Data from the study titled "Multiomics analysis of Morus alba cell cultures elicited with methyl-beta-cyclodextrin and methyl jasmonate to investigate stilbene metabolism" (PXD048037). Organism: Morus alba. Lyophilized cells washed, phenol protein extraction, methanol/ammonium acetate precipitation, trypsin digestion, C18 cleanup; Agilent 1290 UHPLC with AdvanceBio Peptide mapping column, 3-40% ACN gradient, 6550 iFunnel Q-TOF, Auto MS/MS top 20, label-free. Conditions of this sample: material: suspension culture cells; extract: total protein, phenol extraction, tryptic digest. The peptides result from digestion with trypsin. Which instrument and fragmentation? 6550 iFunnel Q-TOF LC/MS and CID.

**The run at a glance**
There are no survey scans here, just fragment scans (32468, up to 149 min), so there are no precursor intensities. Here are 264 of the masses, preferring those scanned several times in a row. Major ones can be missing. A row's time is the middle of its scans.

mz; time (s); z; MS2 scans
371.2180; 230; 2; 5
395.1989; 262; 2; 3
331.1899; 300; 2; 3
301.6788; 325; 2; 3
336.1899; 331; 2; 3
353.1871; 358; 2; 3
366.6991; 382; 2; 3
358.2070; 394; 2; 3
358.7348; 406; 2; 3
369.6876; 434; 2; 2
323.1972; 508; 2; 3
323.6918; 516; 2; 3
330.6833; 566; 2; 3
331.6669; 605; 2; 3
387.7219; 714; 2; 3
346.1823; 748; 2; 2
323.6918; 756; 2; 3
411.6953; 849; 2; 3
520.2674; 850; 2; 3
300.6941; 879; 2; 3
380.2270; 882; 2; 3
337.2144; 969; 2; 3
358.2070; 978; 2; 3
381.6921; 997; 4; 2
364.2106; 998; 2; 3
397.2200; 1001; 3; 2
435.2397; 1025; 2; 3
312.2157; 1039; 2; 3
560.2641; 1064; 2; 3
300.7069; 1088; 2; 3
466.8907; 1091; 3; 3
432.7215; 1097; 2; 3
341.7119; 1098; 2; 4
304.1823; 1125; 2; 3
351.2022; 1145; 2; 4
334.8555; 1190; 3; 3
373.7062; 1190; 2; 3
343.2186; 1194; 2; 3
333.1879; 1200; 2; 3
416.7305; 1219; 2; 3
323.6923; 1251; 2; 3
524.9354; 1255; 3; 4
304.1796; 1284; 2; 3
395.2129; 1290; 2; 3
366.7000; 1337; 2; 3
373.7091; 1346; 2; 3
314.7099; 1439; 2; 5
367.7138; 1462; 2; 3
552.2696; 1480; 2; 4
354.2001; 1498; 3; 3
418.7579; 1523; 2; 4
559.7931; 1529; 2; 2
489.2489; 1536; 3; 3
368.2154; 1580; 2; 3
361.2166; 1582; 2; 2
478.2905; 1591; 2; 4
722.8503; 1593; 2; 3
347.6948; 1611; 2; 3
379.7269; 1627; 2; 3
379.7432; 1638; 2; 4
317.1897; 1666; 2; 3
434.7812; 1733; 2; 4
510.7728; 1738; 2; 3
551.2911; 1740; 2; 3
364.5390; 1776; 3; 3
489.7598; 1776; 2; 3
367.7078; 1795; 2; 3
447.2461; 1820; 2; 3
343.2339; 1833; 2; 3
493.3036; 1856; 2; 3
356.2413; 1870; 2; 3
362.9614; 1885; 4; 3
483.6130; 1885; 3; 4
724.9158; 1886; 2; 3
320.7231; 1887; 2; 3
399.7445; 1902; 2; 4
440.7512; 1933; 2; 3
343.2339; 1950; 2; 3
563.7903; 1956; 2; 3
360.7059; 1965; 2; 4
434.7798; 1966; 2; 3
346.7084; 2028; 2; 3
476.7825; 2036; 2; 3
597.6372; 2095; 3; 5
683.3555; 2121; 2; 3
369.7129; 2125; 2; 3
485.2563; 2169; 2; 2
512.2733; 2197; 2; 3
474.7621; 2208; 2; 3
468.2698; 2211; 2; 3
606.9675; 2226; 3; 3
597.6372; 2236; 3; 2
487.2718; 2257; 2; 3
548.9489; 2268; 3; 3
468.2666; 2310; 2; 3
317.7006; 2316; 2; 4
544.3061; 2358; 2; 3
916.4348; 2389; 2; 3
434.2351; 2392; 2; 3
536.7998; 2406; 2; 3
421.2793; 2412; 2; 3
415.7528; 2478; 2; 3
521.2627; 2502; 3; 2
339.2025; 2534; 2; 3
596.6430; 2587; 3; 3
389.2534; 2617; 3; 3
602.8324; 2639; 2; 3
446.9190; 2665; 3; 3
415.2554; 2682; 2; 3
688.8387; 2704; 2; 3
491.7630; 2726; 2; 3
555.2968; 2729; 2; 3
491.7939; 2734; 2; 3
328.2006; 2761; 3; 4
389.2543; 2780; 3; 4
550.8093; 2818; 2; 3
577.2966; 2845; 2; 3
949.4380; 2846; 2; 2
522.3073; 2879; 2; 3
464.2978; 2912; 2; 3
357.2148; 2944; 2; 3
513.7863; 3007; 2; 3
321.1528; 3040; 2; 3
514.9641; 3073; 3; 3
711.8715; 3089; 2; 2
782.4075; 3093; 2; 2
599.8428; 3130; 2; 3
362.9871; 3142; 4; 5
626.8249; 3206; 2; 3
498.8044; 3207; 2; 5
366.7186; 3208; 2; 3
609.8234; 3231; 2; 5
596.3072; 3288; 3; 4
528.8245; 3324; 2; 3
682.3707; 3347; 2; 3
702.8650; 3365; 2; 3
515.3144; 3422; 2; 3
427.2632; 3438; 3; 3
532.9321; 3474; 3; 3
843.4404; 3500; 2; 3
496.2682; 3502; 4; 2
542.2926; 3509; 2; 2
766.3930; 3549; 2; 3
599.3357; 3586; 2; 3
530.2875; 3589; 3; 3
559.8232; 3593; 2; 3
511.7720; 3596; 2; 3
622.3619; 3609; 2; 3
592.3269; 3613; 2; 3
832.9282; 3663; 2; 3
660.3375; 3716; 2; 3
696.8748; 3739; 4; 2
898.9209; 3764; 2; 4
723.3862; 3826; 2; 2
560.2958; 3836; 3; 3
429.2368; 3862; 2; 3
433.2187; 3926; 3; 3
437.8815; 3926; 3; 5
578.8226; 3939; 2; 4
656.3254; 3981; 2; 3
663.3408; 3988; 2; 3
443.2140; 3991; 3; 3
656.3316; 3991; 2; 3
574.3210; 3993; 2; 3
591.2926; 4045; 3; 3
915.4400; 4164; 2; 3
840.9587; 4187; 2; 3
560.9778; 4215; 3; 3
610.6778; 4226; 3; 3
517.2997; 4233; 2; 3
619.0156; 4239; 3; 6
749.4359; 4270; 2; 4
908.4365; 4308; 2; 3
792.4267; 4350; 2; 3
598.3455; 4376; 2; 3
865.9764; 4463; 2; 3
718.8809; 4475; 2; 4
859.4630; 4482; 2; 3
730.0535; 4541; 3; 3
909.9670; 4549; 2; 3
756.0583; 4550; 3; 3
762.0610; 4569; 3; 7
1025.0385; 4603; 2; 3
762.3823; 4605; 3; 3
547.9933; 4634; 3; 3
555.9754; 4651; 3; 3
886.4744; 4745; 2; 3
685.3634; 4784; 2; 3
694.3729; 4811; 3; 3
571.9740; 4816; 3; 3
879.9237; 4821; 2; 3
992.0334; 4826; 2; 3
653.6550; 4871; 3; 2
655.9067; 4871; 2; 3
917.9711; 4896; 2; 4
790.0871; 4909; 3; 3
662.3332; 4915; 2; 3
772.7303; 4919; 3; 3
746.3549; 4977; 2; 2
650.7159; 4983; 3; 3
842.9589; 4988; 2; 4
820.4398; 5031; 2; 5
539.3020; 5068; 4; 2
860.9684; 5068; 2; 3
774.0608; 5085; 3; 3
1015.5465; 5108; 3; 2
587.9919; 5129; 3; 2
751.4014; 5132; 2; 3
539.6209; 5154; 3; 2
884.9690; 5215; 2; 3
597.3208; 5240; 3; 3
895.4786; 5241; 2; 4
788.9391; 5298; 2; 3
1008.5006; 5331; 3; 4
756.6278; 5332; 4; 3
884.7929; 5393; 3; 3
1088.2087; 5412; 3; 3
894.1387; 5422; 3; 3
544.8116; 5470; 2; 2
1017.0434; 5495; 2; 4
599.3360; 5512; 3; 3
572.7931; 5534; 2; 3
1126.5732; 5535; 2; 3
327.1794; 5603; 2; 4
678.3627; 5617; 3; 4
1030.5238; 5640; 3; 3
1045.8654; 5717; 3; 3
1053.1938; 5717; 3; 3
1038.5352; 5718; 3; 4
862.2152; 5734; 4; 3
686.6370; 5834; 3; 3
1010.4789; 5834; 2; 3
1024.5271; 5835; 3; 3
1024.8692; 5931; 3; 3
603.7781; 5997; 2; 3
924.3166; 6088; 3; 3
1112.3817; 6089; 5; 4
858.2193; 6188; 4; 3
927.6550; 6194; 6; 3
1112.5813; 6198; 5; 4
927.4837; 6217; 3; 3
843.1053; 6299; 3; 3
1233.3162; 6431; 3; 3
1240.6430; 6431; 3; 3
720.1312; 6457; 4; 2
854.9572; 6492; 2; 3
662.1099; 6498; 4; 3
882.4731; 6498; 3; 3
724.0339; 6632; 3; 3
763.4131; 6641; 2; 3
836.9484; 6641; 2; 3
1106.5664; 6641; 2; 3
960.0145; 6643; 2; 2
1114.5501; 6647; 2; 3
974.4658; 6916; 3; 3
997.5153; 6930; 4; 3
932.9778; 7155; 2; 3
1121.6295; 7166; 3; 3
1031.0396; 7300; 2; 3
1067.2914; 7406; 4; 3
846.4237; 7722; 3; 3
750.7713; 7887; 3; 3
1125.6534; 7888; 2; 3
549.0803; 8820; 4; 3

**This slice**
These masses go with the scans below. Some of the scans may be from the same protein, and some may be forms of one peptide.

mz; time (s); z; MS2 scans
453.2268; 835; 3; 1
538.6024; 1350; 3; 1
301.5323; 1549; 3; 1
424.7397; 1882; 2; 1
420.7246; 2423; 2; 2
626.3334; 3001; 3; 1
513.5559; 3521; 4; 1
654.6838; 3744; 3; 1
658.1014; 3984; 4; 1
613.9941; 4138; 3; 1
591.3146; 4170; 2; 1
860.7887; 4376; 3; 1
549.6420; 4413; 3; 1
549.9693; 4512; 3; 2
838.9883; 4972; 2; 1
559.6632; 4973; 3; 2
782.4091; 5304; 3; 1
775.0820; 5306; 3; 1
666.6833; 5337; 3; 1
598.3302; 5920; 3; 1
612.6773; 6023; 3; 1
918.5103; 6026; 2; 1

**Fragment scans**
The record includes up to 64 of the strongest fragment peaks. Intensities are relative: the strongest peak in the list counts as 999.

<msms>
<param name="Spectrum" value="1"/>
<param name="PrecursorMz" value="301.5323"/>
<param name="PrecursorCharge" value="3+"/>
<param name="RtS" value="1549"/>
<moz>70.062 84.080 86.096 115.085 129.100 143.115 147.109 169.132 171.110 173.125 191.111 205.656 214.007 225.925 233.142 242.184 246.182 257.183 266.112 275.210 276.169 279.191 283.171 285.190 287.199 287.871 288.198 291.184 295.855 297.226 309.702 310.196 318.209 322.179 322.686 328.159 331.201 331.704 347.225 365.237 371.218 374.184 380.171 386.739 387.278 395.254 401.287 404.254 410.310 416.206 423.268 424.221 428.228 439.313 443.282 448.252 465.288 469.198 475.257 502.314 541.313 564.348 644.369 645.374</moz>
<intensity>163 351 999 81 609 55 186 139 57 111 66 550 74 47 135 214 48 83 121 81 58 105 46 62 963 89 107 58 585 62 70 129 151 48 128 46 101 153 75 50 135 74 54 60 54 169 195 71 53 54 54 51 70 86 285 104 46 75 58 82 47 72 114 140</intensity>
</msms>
Peptide: LKPVFK[Carbamyl]K
Reliability: 90%
Alternatives: none
Protein: acetyl-CoA C-acyltransferase (L484_017921, W9RJR4, Morus notabilis)
Peaks accounted for: 86.096 immonium L/I, 129.100 y(1)-H2O, 295.855 parent-NH3+++, 84.080 immonium K-NH3, 242.184 b(2), 147.109 y(1), 395.254 y(6)++, 70.062 immonium P, 318.209 y(2), 233.142 y(3)++, 322.686 y(5)-NH3++, 644.369 y(5)-NH3, 448.252 y(3)-NH3, 331.201 y(5)++, 564.348 y(4), 386.739 y(6)-NH3++, 465.288 y(3)

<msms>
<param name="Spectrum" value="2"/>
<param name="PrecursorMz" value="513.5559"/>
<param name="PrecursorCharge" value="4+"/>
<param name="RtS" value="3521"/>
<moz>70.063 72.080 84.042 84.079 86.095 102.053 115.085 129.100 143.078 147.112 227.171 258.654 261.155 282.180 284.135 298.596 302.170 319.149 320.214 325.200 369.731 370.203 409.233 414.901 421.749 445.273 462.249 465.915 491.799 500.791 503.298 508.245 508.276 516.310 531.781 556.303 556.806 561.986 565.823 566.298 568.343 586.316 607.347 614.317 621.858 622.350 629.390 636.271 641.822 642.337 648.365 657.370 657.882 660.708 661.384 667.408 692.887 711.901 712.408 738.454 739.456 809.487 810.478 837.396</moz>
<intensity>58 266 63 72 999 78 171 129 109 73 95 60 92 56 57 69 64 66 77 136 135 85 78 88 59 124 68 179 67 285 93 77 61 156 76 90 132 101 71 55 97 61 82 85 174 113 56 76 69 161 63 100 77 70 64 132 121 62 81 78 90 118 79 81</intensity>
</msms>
Peptide: AGLKPTVAAIEAGKDIALANK
Reliability: 99%
Alternatives: none
Protein: 1-deoxy-D-xylulose-5-phosphate reductoisomerase (DXR, A0A1D8KVV4, Morus alba)
Peaks accounted for: 86.095 immonium L/I, 500.791 y(10)++, 72.080 immonium V, 621.858 y(12)++, 516.310 y(5), 325.200 b(7)-H2O++, 369.731 b(8)++, 556.806 y(11)-NH3++, 667.408 b(7), 129.100 y(1)-H2O, 445.273 y(4), 692.887 y(14)++, 809.487 b(9), 657.370 y(13)++, 568.343 b(6), 261.155 y(2), 556.303 y(11)-H2O++, 414.901 y(12)+++, 370.203 internal-ALAN, 712.408 b(15)++ 13C, 738.454 b(8), 147.112 y(1), 84.079 immonium K-NH3, 660.708 y(20)+++, 648.365 y(13)-H2O++, 711.901 b(15)++, 70.063 immonium P, 629.390 y(6)

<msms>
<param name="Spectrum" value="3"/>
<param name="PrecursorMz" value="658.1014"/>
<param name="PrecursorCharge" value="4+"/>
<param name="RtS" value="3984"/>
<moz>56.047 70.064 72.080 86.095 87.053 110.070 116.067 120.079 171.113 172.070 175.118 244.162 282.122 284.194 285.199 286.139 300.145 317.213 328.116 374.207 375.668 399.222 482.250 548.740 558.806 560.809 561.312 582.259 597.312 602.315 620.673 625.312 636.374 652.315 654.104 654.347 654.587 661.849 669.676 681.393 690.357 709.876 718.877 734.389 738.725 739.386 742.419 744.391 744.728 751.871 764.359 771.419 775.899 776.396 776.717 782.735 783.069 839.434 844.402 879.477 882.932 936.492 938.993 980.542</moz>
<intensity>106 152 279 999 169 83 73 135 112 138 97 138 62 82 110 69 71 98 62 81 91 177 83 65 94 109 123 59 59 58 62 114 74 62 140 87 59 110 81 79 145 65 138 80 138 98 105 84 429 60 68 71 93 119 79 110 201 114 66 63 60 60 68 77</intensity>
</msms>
Peptide: LGLDPEKINVNGGAMAIGHPLGATGAR
Reliability: 99%
Alternatives: none
Protein: acetyl-CoA C-acyltransferase (L484_017921, W9RJR4, Morus notabilis)
Peaks accounted for: 86.095 immonium L/I, 72.080 immonium V, 783.069 y(24)+++ 13C, 399.222 b(4), 70.064 immonium P, 690.357 y(15)++, 172.070 internal-NG, 718.877 y(16)++, 561.312 y(12)++ 13C, 776.396 b(24)+++, 839.434 y(26)+++, 625.312 b(6), 171.113 b(2), 661.849 y(14)++, 782.735 y(24)+++, 560.809 y(12)++, 742.419 y(8), 175.118 y(1), 775.899 y(17)++, 654.347 b(13)++, 744.391 y(23)+++, 110.070 immonium H, 482.250 b(9)-NH3++, 284.194 b(3), 374.207 y(12)+++, 681.393 internal-PEKINV, 980.542 b(9), 286.139 internal-GLD, 938.993 y(20)++, 709.876 y(16)-H2O++, 879.477 y(9), 936.492 y(10)

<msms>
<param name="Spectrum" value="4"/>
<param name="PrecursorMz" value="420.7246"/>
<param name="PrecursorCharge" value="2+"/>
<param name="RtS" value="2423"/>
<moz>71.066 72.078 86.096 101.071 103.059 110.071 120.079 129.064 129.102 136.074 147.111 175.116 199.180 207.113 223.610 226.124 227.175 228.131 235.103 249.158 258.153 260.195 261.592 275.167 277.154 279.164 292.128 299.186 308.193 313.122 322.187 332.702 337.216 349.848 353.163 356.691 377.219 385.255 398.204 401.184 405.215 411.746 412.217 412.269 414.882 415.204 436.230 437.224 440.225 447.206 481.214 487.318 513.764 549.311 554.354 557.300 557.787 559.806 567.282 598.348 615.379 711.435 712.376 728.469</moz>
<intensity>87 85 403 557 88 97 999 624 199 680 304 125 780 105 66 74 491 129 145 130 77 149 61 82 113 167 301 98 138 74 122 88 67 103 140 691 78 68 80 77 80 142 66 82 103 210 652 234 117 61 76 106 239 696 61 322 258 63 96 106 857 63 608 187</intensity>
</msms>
Peptide: GAYLNFR
Reliability: 95%
Alternatives: none
Protein: DA protein (A0A6C0TJ96, Morus alba)
Peaks accounted for: 120.079 immonium F, 549.311 y(4), 356.691 y(5)++, 136.074 immonium Y, 436.230 y(3), 129.064 b(2), 712.376 y(5), 101.071 a(2), 86.096 immonium L/I, 292.128 b(3), 249.158 internal-YL-CO, 228.131 internal-LN, 175.116 y(1), 322.187 y(2), 277.154 internal-YL, 405.215 b(4), 377.219 a(4)

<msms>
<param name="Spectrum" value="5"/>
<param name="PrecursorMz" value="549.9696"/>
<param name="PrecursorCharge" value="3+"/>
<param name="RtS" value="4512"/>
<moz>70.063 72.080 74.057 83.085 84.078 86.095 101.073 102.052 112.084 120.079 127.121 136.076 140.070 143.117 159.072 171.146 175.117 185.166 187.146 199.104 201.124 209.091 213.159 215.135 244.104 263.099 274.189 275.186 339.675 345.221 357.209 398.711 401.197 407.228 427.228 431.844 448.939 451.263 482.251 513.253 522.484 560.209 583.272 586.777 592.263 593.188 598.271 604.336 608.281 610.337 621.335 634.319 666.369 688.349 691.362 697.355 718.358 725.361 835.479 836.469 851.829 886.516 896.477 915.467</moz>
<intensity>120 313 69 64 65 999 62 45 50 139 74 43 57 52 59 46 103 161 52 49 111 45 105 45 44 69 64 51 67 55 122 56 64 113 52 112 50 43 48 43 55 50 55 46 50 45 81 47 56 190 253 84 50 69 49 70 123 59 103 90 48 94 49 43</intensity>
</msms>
Peptide: LVN[Deamidated]TPSTVTIFEAVR
Reliability: 95%
Alternatives: none
Protein: DA protein (A0A6C0TJ96, Morus alba)
Peaks accounted for: 86.095 immonium L/I, 72.080 immonium V, 621.335 y(5), 610.337 y(11)++, 185.166 a(2), 120.079 immonium F, 70.063 immonium P, 201.124 internal-TV, 213.159 b(2), 835.479 y(7), 175.117 y(1), 274.189 y(2), 345.221 y(3), 896.477 b(9)-H2O

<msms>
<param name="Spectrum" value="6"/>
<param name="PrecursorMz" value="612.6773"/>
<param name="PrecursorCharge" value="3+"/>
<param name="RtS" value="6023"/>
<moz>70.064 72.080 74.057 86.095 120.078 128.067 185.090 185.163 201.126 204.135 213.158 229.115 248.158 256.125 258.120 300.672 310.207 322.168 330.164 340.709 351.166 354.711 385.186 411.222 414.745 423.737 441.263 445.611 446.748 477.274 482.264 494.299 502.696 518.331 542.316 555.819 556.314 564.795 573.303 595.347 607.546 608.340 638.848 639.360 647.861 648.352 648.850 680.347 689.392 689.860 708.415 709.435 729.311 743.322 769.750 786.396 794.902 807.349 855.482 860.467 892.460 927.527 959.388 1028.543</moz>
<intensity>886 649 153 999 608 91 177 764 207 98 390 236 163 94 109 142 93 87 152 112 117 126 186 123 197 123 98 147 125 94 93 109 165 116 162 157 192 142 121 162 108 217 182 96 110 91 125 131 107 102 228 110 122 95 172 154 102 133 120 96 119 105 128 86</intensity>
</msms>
Peptide: VIDITPSPSAFLTFVTK
Reliability: 99%
Alternatives: none
Protein: Putative quinone-oxidoreductase-like protein (L484_015814, W9RLQ1, Morus notabilis)
Peaks accounted for: 86.095 immonium L/I, 70.064 immonium P, 185.163 a(2), 72.080 immonium V, 120.078 immonium F, 213.158 b(2), 229.115 internal-ID, 708.415 y(6), 638.848 y(12)-H2O++, 185.090 internal-PS, 248.158 y(2), 595.347 y(5), 542.316 b(5), 555.819 y(10)++, 330.164 internal-DIT, 354.711 y(6)++, 855.482 y(7), 892.460 b(9)-H2O, 647.861 y(12)++, 494.299 y(4), 689.860 y(13)-NH3++, 441.263 b(4), 639.360 b(6), 860.467 y(16)-NH3++, 256.125 internal-PSA, 477.274 y(4)-NH3

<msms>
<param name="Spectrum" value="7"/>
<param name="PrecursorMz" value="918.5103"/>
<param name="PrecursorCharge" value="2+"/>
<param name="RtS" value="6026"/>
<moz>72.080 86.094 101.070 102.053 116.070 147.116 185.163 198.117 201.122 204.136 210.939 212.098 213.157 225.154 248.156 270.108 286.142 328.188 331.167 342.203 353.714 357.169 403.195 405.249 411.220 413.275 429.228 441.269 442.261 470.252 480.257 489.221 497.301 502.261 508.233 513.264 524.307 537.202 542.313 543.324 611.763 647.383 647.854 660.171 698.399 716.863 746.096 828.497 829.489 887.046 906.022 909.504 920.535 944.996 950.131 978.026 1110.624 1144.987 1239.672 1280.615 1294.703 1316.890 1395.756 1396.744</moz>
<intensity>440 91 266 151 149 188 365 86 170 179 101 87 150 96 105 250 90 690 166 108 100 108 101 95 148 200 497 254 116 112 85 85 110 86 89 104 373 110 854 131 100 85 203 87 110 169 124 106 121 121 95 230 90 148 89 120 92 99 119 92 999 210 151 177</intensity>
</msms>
The same neutral mass as scan 6, at another charge and at about the same time. The peaks in common include scan 6's b(2), b(4), b(5), y(2) and y(12)++.
Peptide: VIDITPSPSAFLTFVTK
Reliability: 90%
Alternatives: none
Protein: Putative quinone-oxidoreductase-like protein (L484_015814, W9RLQ1, Morus notabilis)
Peaks accounted for: 1294.703 y(12), 542.313 b(5), 328.188 b(3), 72.080 immonium V, 524.307 b(5)-H2O, 185.163 a(2), 441.269 b(4), 909.504 parent-H2O++, 647.854 y(12)++, 413.275 a(4), 201.122 internal-VT, 1395.756 y(13), 213.157 b(2), 342.203 internal-IDI, 248.156 y(2), 403.195 internal-PSAF, 1110.624 y(10), 86.094 immonium L/I

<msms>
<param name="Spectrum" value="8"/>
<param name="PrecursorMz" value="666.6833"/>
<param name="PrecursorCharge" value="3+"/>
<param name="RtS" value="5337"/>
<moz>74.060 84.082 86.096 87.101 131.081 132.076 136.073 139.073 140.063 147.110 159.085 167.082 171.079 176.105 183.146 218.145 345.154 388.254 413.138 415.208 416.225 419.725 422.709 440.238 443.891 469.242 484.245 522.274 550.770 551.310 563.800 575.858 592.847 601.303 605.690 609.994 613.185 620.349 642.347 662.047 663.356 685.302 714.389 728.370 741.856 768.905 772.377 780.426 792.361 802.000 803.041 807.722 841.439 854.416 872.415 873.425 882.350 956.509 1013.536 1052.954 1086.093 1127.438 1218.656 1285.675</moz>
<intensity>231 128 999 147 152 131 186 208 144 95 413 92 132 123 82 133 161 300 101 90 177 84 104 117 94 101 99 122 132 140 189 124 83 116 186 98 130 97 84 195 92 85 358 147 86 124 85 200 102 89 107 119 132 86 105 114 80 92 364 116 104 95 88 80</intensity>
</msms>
Peptide: SAWVQAGATIGELYYGIAK
Reliability: 90%
Alternatives: none
Protein: DA protein (A0A6C0TJ96, Morus alba)
Peaks accounted for: 86.096 immonium L/I, 1013.536 y(9), 714.389 y(6), 388.254 y(4), 74.060 y(1)++, 563.800 y(10)++, 136.073 immonium Y, 345.154 b(3), 131.081 a(2), 87.101 immonium L/I 13C, 551.310 y(5), 218.145 y(2), 84.082 immonium K-NH3, 768.905 y(15)-H2O++, 873.425 b(9) 13C, 872.415 b(9), 147.110 y(1), 956.509 y(8), 854.416 b(9)-H2O

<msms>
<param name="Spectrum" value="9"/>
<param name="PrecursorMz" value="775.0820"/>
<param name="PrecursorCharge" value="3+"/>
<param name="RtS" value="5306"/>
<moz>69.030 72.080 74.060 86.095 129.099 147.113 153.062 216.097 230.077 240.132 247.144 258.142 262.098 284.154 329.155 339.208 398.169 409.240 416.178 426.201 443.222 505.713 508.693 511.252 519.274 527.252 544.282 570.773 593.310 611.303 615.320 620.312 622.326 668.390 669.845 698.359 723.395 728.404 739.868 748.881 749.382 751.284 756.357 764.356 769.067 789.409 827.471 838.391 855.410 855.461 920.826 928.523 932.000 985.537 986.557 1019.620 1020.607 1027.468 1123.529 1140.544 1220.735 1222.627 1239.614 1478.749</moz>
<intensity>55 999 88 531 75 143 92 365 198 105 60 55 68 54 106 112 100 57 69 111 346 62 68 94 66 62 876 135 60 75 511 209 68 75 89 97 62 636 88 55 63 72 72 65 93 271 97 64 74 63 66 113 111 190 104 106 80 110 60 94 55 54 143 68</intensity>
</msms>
Peptide: TNLNPSEVGDIVVGTVLAPGSQR
Reliability: 99%
Alternatives: none
Protein: acetyl-CoA C-acyltransferase (L484_017921, W9RJR4, Morus notabilis)
Peaks accounted for: 72.080 immonium V, 544.282 y(5), 728.404 y(7), 86.095 immonium L/I, 615.320 y(6), 216.097 b(2), 443.222 b(4), 985.537 y(10), 1239.614 b(12), 928.523 y(9), 426.201 b(4)-NH3, 932.000 y(19)-H2O++, 1027.468 b(10), 240.132 internal-VGT-H2O, 827.471 y(8), 1140.544 b(11), 769.067 parent-H2O+++, 74.060 a(1), 855.410 b(8), 756.357 b(7), 1478.749 b(15)-H2O, 838.391 b(8)-NH3, 527.252 y(5)-NH3, 1123.529 b(11)-NH3, 258.142 internal-VGT

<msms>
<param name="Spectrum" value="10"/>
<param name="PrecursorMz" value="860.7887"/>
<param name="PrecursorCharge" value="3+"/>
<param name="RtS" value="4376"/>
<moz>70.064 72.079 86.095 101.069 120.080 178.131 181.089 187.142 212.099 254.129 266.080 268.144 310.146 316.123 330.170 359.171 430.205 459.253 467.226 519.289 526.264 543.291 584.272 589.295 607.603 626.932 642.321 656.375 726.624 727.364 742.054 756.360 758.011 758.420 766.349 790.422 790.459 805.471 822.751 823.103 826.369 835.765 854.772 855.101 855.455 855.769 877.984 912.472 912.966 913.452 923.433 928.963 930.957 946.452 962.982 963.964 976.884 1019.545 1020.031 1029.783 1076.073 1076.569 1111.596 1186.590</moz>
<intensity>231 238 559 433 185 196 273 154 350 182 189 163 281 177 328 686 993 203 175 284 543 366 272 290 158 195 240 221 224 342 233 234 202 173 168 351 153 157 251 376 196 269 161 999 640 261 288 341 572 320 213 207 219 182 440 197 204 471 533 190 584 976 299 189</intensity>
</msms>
Peptide: NPFAIITPLHASHIQAALYC[Carbamidomethyl]SQK
Reliability: 90%
Alternatives: none
Protein: DA protein (A0A6C0TJ96, Morus alba)
Peaks accounted for: 855.101 parent-NH3+++, 430.205 b(4), 1076.569 y(19)++ 13C, 359.171 b(3), 1076.073 y(19)++, 912.966 y(16)++ 13C, 86.095 immonium L/I, 526.264 b(5)-NH3, 1019.545 y(18)++, 962.982 y(17)++, 101.069 immonium Q, 543.291 b(5), 790.422 y(21)+++, 212.099 b(2), 912.472 y(16)++, 1111.596 y(20)++, 70.064 immonium P, 656.375 b(6), 923.433 y(8)-NH3, 120.080 immonium F, 854.772 parent-H2O+++

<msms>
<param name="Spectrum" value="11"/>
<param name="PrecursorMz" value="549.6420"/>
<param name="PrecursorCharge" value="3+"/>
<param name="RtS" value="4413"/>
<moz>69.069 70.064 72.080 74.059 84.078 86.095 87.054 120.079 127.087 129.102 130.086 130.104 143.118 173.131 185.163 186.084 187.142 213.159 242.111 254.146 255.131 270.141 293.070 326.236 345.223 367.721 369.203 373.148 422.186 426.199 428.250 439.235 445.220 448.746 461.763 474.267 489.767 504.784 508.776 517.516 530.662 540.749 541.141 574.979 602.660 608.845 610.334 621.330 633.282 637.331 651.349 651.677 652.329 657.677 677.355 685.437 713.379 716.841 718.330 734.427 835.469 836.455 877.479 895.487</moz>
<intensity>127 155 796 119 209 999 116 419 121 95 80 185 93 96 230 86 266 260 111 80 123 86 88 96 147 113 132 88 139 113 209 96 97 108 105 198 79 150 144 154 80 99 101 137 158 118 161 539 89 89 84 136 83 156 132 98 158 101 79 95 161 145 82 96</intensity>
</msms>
Compared with scan 5, the neutral mass is about 0.98 Da lighter. Recurring here: scan 5's b(2), y(3), y(5), y(7) and y(11)++.
Peptide: LVNTPSTVTIFEAVR
Reliability: 99%
Alternatives: none
Protein: DA protein (A0A6C0TJ96, Morus alba)
Peaks accounted for: 86.095 immonium L/I, 72.080 immonium V, 621.330 y(5), 120.079 immonium F, 213.159 b(2), 185.163 a(2), 428.250 b(4), 474.267 y(4), 835.469 y(7), 610.334 y(11)++, 713.379 b(7), 70.064 immonium P, 345.223 y(3), 74.059 immonium T, 87.054 immonium N, 367.721 y(6)++, 895.487 b(9)-H2O, 734.427 y(6)

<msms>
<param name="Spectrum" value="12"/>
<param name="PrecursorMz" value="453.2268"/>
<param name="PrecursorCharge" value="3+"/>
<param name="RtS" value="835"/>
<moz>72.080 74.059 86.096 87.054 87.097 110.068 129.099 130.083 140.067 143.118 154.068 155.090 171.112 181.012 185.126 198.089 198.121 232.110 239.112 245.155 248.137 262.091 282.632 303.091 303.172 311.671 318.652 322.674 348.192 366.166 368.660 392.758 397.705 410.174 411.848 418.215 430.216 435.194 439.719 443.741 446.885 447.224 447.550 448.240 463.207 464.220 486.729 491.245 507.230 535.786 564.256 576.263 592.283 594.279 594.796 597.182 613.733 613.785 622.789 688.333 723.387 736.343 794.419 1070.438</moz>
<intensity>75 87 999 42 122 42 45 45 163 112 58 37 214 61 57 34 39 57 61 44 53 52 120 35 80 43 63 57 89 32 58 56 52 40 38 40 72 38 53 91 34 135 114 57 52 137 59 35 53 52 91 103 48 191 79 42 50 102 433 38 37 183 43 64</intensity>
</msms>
Peptide: LGNTHVTATC[Carbamidomethyl]GAR
Reliability: 99%
Alternatives: none
Protein: a variant or close relative of Putative quinone-oxidoreductase-like protein (L484_015814, W9RLQ1, Morus notabilis)
Peaks accounted for: 86.096 immonium L/I, 622.789 y(12)++, 171.112 b(2), 594.279 y(11)++, 736.343 y(7), 447.224 parent-H2O+++, 87.097 immonium L/I 13C, 282.632 y(5)++, 447.550 parent-NH3+++, 143.118 a(2), 613.785 y(12)-H2O++, 564.256 y(5), 74.059 immonium T, 303.172 y(3), 72.080 immonium V, 239.112 internal-TH, 486.729 y(9)++, 232.110 y(4)++, 448.240 b(9)++, 439.719 b(9)-NH3++, 397.705 b(8)++, 463.207 y(4), 592.283 b(12)++, 794.419 b(8), 311.671 b(6)++, 87.054 immonium N, 418.215 y(8)++, 723.387 b(7)

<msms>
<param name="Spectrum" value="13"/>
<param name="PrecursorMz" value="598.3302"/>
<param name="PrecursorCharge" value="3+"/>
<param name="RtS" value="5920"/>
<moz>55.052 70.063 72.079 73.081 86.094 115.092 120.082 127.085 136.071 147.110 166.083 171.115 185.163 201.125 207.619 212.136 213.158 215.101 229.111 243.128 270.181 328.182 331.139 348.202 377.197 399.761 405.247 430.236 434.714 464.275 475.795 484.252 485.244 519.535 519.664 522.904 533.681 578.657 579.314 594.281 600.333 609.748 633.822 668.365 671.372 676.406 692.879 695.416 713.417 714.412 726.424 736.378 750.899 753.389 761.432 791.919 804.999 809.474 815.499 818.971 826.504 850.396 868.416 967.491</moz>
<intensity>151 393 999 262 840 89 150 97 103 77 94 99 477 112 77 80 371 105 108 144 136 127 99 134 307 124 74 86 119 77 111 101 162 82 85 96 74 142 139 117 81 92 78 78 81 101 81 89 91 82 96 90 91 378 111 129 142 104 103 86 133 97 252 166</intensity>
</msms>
Peptide: LVDIK[Carbamyl]TIVDPTNFFK
Reliability: 40%
Alternatives: other (60%)
Protein: DA protein (A0A6C0TJ96, Morus alba), if the peptide is right
Peaks accounted for: 72.079 immonium V, 86.094 immonium L/I, 185.163 a(2), 70.063 immonium P, 753.389 y(6), 213.158 b(2), 377.197 y(6)++, 868.416 y(7), 967.491 y(8), 120.082 immonium F, 348.202 b(6)-H2O++, 826.504 b(7), 328.182 b(3), 434.714 y(7)++, 215.101 internal-VD, 809.474 b(7)-NH3, 484.252 y(8)++, 850.396 y(7)-H2O, 713.417 b(6), 736.378 y(6)-NH3, 695.416 b(6)-H2O, 668.365 b(12)-NH3++, 405.247 b(7)-NH3++

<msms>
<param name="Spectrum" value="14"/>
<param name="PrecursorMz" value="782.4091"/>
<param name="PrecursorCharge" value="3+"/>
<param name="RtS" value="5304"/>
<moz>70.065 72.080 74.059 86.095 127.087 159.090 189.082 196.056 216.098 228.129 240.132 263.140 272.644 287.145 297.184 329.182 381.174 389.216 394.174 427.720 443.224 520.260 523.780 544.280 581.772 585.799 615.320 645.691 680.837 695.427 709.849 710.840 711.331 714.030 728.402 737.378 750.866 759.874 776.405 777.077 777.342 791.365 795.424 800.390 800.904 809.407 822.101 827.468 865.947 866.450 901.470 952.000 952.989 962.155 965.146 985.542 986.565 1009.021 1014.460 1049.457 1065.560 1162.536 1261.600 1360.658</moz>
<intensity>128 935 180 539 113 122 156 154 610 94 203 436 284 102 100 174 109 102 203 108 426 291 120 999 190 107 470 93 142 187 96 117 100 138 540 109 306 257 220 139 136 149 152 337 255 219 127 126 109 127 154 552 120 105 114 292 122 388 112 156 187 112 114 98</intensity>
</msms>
Relative to scan 9, the neutral mass is about 21.98 Da heavier. The peaks in common include that scan's b(2), b(4), y(5), y(6), y(7), y(8) and y(10). Shifted by that mass: that scan's b(10) to 1049.457, b(11) to 1162.536, b(12) to 1261.600.
Peptide: TNLNPSEVGDIVVGTVLAPGSQR with a sodium ion in place of a proton (+21.982 Da); the site is not settled
Reliability: 90%
Alternatives: none
Protein: acetyl-CoA C-acyltransferase (L484_017921, W9RJR4, Morus notabilis)
Peaks accounted for: 544.280 y(5), 72.080 immonium V, 216.098 b(2), 952.000 y(19)++, 728.402 y(7), 86.095 immonium L/I, 615.320 y(6), 443.224 b(4), 1009.021 y(20)++, 985.542 y(10), 272.644 y(5)++, 776.405 parent-H2O+++, 1065.560 y(21)++, 74.059 a(1), 329.182 b(3), 1049.457 b(10), 795.424 y(16)++, 70.065 immonium P, 827.468 y(8), 1261.600 b(12), 1162.536 b(11), 737.378 y(15)-NH3++, 1360.658 b(13)

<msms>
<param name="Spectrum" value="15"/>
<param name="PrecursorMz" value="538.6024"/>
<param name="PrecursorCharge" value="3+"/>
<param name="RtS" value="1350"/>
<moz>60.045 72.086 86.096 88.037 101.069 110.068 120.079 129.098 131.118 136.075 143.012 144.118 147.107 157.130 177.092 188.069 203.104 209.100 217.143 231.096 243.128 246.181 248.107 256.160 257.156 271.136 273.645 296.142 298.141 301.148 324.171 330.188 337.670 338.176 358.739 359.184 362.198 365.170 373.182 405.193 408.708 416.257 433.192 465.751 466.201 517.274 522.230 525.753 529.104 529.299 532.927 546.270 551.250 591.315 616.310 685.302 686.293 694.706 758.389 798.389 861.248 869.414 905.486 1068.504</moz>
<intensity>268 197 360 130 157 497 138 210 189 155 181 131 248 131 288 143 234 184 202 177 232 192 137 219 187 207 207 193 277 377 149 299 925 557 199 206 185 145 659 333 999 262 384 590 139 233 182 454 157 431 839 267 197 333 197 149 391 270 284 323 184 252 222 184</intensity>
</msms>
Peptide: HASHIQAALYC[Carbamidomethyl]SQK
Reliability: 99%
Alternatives: none
Protein: DA protein (A0A6C0TJ96, Morus alba)
Peaks accounted for: 408.708 b(8)++, 337.670 b(6)++, 532.927 parent-NH3+++, 373.182 b(7)++, 110.068 immonium H, 525.753 y(9)-H2O++, 433.192 b(4), 86.096 immonium L/I, 798.389 y(6), 60.045 immonium S, 546.270 b(5), 869.414 y(7), 271.136 internal-QAA, 273.645 b(5)++, 362.198 y(3), 209.100 b(2), 1068.504 y(9), 522.230 y(4), 136.075 immonium Y, 685.302 y(5)

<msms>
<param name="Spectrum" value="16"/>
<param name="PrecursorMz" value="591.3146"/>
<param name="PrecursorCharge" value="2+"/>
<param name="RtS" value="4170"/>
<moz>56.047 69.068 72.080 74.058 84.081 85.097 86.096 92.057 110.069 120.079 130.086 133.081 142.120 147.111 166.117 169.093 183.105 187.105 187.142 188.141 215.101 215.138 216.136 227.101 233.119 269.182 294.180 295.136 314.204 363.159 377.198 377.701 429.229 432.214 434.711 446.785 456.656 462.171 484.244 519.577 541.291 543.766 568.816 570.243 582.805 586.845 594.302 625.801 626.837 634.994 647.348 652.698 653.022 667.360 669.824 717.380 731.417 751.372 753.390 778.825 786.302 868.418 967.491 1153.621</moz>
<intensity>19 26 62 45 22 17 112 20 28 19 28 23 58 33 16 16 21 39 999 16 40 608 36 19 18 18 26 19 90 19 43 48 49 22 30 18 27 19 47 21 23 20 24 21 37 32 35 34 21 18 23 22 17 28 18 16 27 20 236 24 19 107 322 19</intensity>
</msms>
Peptide: TIVDPTNFFK
Reliability: 95%
Alternatives: none
Protein: DA protein (A0A6C0TJ96, Morus alba)
Peaks accounted for: 187.142 a(2), 215.138 b(2), 967.491 y(8), 753.390 y(6), 86.096 immonium L/I, 868.418 y(7), 314.204 b(3), 72.080 immonium V, 429.229 b(4), 484.244 y(8)++, 74.058 a(1), 377.198 y(6)++, 215.101 internal-VD, 187.105 internal-VD-CO, 582.805 parent-NH3++, 147.111 y(1), 434.711 y(7)++, 130.086 y(1)-NH3, 294.180 y(2), 84.081 immonium K-NH3, 120.079 immonium F

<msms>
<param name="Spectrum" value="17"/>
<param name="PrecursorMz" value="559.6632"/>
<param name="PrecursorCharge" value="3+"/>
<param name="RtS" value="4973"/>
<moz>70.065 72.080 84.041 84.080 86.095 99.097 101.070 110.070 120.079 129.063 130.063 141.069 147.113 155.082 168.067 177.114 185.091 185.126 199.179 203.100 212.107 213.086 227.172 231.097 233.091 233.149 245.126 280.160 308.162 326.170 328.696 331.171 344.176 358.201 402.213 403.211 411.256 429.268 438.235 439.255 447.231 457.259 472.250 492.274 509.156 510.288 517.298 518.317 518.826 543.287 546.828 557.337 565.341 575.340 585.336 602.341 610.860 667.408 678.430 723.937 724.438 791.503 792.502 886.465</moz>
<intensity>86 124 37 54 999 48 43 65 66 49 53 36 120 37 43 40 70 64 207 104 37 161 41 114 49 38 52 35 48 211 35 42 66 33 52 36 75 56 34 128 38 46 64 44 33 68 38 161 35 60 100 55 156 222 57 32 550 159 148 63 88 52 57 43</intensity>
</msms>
Peptide: ETLIAGGPFILPLAHK
Reliability: 99%
Alternatives: none
Protein: 1-deoxy-D-xylulose-5-phosphate reductoisomerase (DXR, A0A1D8KVV4, Morus alba)
Peaks accounted for: 86.095 immonium L/I, 610.860 y(12)++, 575.340 y(11)++, 326.170 b(3)-H2O, 518.317 y(9)++, 213.086 b(2)-H2O, 667.408 y(13)++, 565.341 y(5), 678.430 y(6), 439.255 b(4)-H2O, 147.113 y(1), 231.097 b(2), 203.100 a(2), 546.828 y(10)++, 724.438 y(14)++ 13C, 70.065 immonium P, 510.288 b(5)-H2O, 120.079 immonium F, 344.176 b(3), 110.070 immonium H, 185.126 internal-IA, 723.937 y(14)++, 585.336 b(6), 429.268 a(4), 84.080 immonium K-NH3, 245.126 internal-PF, 791.503 y(7), 457.259 b(4), 886.465 b(9), 155.082 internal-GP, 602.341 y(12)-NH3++

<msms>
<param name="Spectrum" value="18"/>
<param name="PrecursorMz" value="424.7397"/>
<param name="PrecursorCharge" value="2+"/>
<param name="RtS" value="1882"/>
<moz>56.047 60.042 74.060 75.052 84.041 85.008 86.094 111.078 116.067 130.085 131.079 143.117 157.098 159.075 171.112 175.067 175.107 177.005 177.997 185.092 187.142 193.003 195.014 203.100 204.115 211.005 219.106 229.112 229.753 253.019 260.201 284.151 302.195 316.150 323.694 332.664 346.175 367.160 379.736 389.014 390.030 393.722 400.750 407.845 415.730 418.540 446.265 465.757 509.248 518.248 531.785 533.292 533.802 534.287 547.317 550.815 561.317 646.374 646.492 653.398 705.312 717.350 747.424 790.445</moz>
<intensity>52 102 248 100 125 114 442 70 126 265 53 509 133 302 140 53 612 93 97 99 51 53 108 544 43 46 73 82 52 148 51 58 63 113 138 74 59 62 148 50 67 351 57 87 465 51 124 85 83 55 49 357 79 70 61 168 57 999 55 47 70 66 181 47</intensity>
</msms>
Peptide: TTLSDLAK
Reliability: 98%
Alternatives: none
Protein: acetyl-CoA C-acyltransferase (L484_017921, W9RJR4, Morus notabilis)
Peaks accounted for: 646.374 y(6), 175.107 a(2), 203.100 b(2), 415.730 parent-H2O++, 86.094 immonium L/I, 533.292 y(5), 130.085 y(1)-NH3, 74.060 a(1), 747.424 y(7), 323.694 y(6)++, 446.265 y(4), 316.150 internal-LSD, 185.092 b(2)-H2O, 518.248 b(5)

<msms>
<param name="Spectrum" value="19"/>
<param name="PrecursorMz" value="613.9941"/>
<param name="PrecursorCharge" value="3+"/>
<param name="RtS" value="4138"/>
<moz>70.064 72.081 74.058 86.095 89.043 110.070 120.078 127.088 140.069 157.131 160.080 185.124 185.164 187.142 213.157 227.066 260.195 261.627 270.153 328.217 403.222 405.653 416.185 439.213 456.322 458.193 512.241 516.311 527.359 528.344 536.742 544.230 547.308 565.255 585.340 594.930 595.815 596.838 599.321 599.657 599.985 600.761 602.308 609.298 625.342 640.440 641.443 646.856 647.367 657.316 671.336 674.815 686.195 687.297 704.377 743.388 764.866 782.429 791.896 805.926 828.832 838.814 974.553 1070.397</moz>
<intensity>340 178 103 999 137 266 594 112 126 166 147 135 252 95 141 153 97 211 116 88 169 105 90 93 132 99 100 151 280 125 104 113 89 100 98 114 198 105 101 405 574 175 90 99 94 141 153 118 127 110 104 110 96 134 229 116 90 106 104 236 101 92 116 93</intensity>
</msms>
Peptide: GGFK[Carbamyl]DTHADDLLAPVLK
Reliability: 35%
Alternatives: other (65%)
Protein: acetyl-CoA C-acyltransferase (L484_017921, W9RJR4, Morus notabilis), if the peptide is right
Peaks accounted for: 86.095 immonium L/I, 120.078 immonium F, 70.064 immonium P, 527.359 y(5), 110.070 immonium H, 704.377 y(13)++, 72.081 immonium V, 600.761 b(11)++, 640.440 y(6), 456.322 y(4), 646.856 y(12)++, 544.230 b(10)++, 657.316 b(12)++, 260.195 y(2), 1070.397 b(10)-NH3, 416.185 b(4)-NH3

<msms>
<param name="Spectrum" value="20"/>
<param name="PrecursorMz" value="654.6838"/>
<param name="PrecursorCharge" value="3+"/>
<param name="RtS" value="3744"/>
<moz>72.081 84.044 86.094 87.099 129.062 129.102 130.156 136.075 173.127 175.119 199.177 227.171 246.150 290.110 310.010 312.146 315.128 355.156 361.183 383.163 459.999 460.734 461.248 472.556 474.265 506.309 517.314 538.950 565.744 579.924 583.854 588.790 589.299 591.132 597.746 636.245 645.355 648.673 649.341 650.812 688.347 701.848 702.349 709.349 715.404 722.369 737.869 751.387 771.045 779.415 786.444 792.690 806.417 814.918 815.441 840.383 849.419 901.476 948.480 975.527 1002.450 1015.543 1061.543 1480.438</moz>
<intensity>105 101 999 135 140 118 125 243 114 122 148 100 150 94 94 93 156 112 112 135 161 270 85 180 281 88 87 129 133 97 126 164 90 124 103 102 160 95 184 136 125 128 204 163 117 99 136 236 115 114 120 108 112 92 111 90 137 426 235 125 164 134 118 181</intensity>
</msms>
Peptide: KYGLASDNVIDAQLIDAR
Reliability: 99%
Alternatives: none
Protein: DA protein (A0A6C0TJ96, Morus alba)
Peaks accounted for: 86.094 immonium L/I, 901.476 y(8), 474.265 y(4), 136.075 immonium Y, 948.480 b(9), 588.790 b(11)++, 315.128 internal-DAQ, 849.419 b(8), 87.099 immonium L/I 13C, 688.347 b(13)++, 175.119 y(1), 786.444 y(7), 1061.543 b(10), 715.404 y(6), 361.183 y(3), 72.081 immonium V, 84.044 immonium Q-NH3, 648.673 parent-H2O+++

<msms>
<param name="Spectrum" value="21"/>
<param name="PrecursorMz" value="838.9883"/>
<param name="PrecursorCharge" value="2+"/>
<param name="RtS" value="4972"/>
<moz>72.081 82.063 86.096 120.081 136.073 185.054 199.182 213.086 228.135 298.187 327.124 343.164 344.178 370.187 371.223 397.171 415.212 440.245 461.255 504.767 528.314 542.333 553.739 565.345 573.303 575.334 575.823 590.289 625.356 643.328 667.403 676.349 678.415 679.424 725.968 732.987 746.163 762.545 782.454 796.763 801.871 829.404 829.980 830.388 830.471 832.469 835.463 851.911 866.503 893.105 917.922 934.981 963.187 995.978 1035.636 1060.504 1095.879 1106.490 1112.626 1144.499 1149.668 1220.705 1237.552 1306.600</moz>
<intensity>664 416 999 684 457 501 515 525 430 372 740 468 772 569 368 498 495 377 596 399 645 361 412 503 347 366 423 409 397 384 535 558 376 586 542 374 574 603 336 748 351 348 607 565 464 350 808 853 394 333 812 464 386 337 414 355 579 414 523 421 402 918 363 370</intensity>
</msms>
Same neutral mass as scan 17, in a different charge state and at about the same time. The peaks in common include scan 17's b(3), y(5), y(6), y(11)++ and y(13)++.
Peptide: ETLIAGGPFILPLAHK
Reliability: 90%
Alternatives: none
Protein: 1-deoxy-D-xylulose-5-phosphate reductoisomerase (DXR, A0A1D8KVV4, Morus alba)
Peaks accounted for: 86.096 immonium L/I, 1220.705 y(12), 344.178 b(3), 120.081 immonium F, 829.980 parent-H2O++, 667.403 y(13)++, 213.086 b(2)-H2O, 1112.626 b(11), 565.345 y(5), 830.471 parent-NH3++, 1035.636 y(9), 1149.668 y(11), 678.415 y(6), 575.334 y(11)++

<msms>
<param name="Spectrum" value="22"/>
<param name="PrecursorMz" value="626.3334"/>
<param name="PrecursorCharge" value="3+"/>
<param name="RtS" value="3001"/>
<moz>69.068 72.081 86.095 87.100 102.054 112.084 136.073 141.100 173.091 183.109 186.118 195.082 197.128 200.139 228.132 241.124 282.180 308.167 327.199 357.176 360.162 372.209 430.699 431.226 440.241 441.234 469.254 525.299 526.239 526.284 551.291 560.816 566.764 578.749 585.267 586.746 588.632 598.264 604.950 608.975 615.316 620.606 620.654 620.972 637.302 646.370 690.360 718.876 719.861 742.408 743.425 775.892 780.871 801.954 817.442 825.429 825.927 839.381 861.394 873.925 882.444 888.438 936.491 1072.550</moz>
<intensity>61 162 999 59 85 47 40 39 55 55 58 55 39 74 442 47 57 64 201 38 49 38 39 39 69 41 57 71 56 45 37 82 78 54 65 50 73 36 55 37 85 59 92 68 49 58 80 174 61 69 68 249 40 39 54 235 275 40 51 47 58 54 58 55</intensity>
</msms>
Against scan 3, the neutral mass is about 752.40 Da lighter. Recurring here: that scan's y(8), y(10), y(12)++, y(15)++, y(16)++ and y(17)++. Moved by the same mass, divided by the ion's charge: scan 3's y(26)+++ to 588.632 (y(19)+++ here).
Peptide: INVNGGAMAIGHPLGATGAR
Reliability: 99%
Alternatives: none
Protein: acetyl-CoA C-acyltransferase (L484_017921, W9RJR4, Morus notabilis)
Peaks accounted for: 86.095 immonium L/I, 228.132 b(2), 825.927 y(18)++ 13C, 775.892 y(17)++, 825.429 y(18)++, 327.199 b(3), 718.876 y(16)++, 72.081 immonium V, 620.654 parent-NH3+++, 560.816 y(12)++, 690.360 y(15)++, 200.139 a(2), 588.632 y(19)+++, 525.299 y(11)++, 440.241 y(9)++, 742.408 y(8), 87.100 immonium L/I 13C, 936.491 y(10), 882.444 y(19)++, 173.091 internal-AT, 873.925 y(19)-NH3++

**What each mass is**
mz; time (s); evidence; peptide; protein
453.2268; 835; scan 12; LGNTHVTATC[Carbamidomethyl]GAR; a variant or close relative of Putative quinone-oxidoreductase-like protein (W9RLQ1)
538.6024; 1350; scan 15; HASHIQAALYC[Carbamidomethyl]SQK; DA protein (A0A6C0TJ96)
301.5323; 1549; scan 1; LKPVFK[Carbamyl]K; acetyl-CoA C-acyltransferase (W9RJR4)
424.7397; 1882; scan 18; TTLSDLAK; acetyl-CoA C-acyltransferase (W9RJR4)
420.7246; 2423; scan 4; GAYLNFR; DA protein (A0A6C0TJ96)
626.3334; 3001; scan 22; INVNGGAMAIGHPLGATGAR; acetyl-CoA C-acyltransferase (W9RJR4)
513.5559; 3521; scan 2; AGLKPTVAAIEAGKDIALANK; DXR
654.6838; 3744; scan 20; KYGLASDNVIDAQLIDAR; DA protein (A0A6C0TJ96)
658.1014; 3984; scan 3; LGLDPEKINVNGGAMAIGHPLGATGAR; acetyl-CoA C-acyltransferase (W9RJR4)
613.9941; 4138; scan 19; GGFK[Carbamyl]DTHADDLLAPVLK (only a guess); acetyl-CoA C-acyltransferase (W9RJR4), if the peptide is right
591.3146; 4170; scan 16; TIVDPTNFFK; DA protein (A0A6C0TJ96)
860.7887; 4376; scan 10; NPFAIITPLHASHIQAALYC[Carbamidomethyl]SQK; DA protein (A0A6C0TJ96)
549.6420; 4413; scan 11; LVNTPSTVTIFEAVR; DA protein (A0A6C0TJ96)
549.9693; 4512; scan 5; LVN[Deamidated]TPSTVTIFEAVR; DA protein (A0A6C0TJ96)
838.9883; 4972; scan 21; ETLIAGGPFILPLAHK; DXR
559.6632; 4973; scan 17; ETLIAGGPFILPLAHK; DXR
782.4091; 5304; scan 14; TNLNPSEVGDIVVGTVLAPGSQR with a sodium ion in place of a proton (+21.982 Da) (unlocalised); acetyl-CoA C-acyltransferase (W9RJR4)
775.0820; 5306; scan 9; TNLNPSEVGDIVVGTVLAPGSQR; acetyl-CoA C-acyltransferase (W9RJR4)
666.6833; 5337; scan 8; SAWVQAGATIGELYYGIAK; DA protein (A0A6C0TJ96)
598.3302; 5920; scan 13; LVDIK[Carbamyl]TIVDPTNFFK (only a guess); DA protein (A0A6C0TJ96), if the peptide is right
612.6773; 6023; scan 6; VIDITPSPSAFLTFVTK; Putative quinone-oxidoreductase-like protein (W9RLQ1)
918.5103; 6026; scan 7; VIDITPSPSAFLTFVTK; Putative quinone-oxidoreductase-like protein (W9RLQ1)

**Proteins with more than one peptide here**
- Scans 1, 3, 9, 14, 18 and 22: 5 peptides of acetyl-CoA C-acyltransferase (L484_017921, W9RJR4, Morus notabilis). These scans cover residues 92-114, 270-284 and 377-403 of its 464 residues. Scan 19 may belong here too.
- Scans 2, 17 and 21: 2 peptides of 1-deoxy-D-xylulose-5-phosphate reductoisomerase (DXR, A0A1D8KVV4, Morus alba). These scans cover residues 178-214 of its 471 residues.
- Scans 4, 5, 8, 10, 11, 15, 16 and 20: 7 peptides of DA protein (A0A6C0TJ96, Morus alba). These scans cover residues 82-104, 148-166, 198-215, 250-264, 481-487 and 526-535 of its 550 residues. Scan 13 may belong here too.
- Scans 6, 7 and 12: 2 peptides of Putative quinone-oxidoreductase-like protein (L484_015814, W9RLQ1, Morus notabilis) or of its close relatives.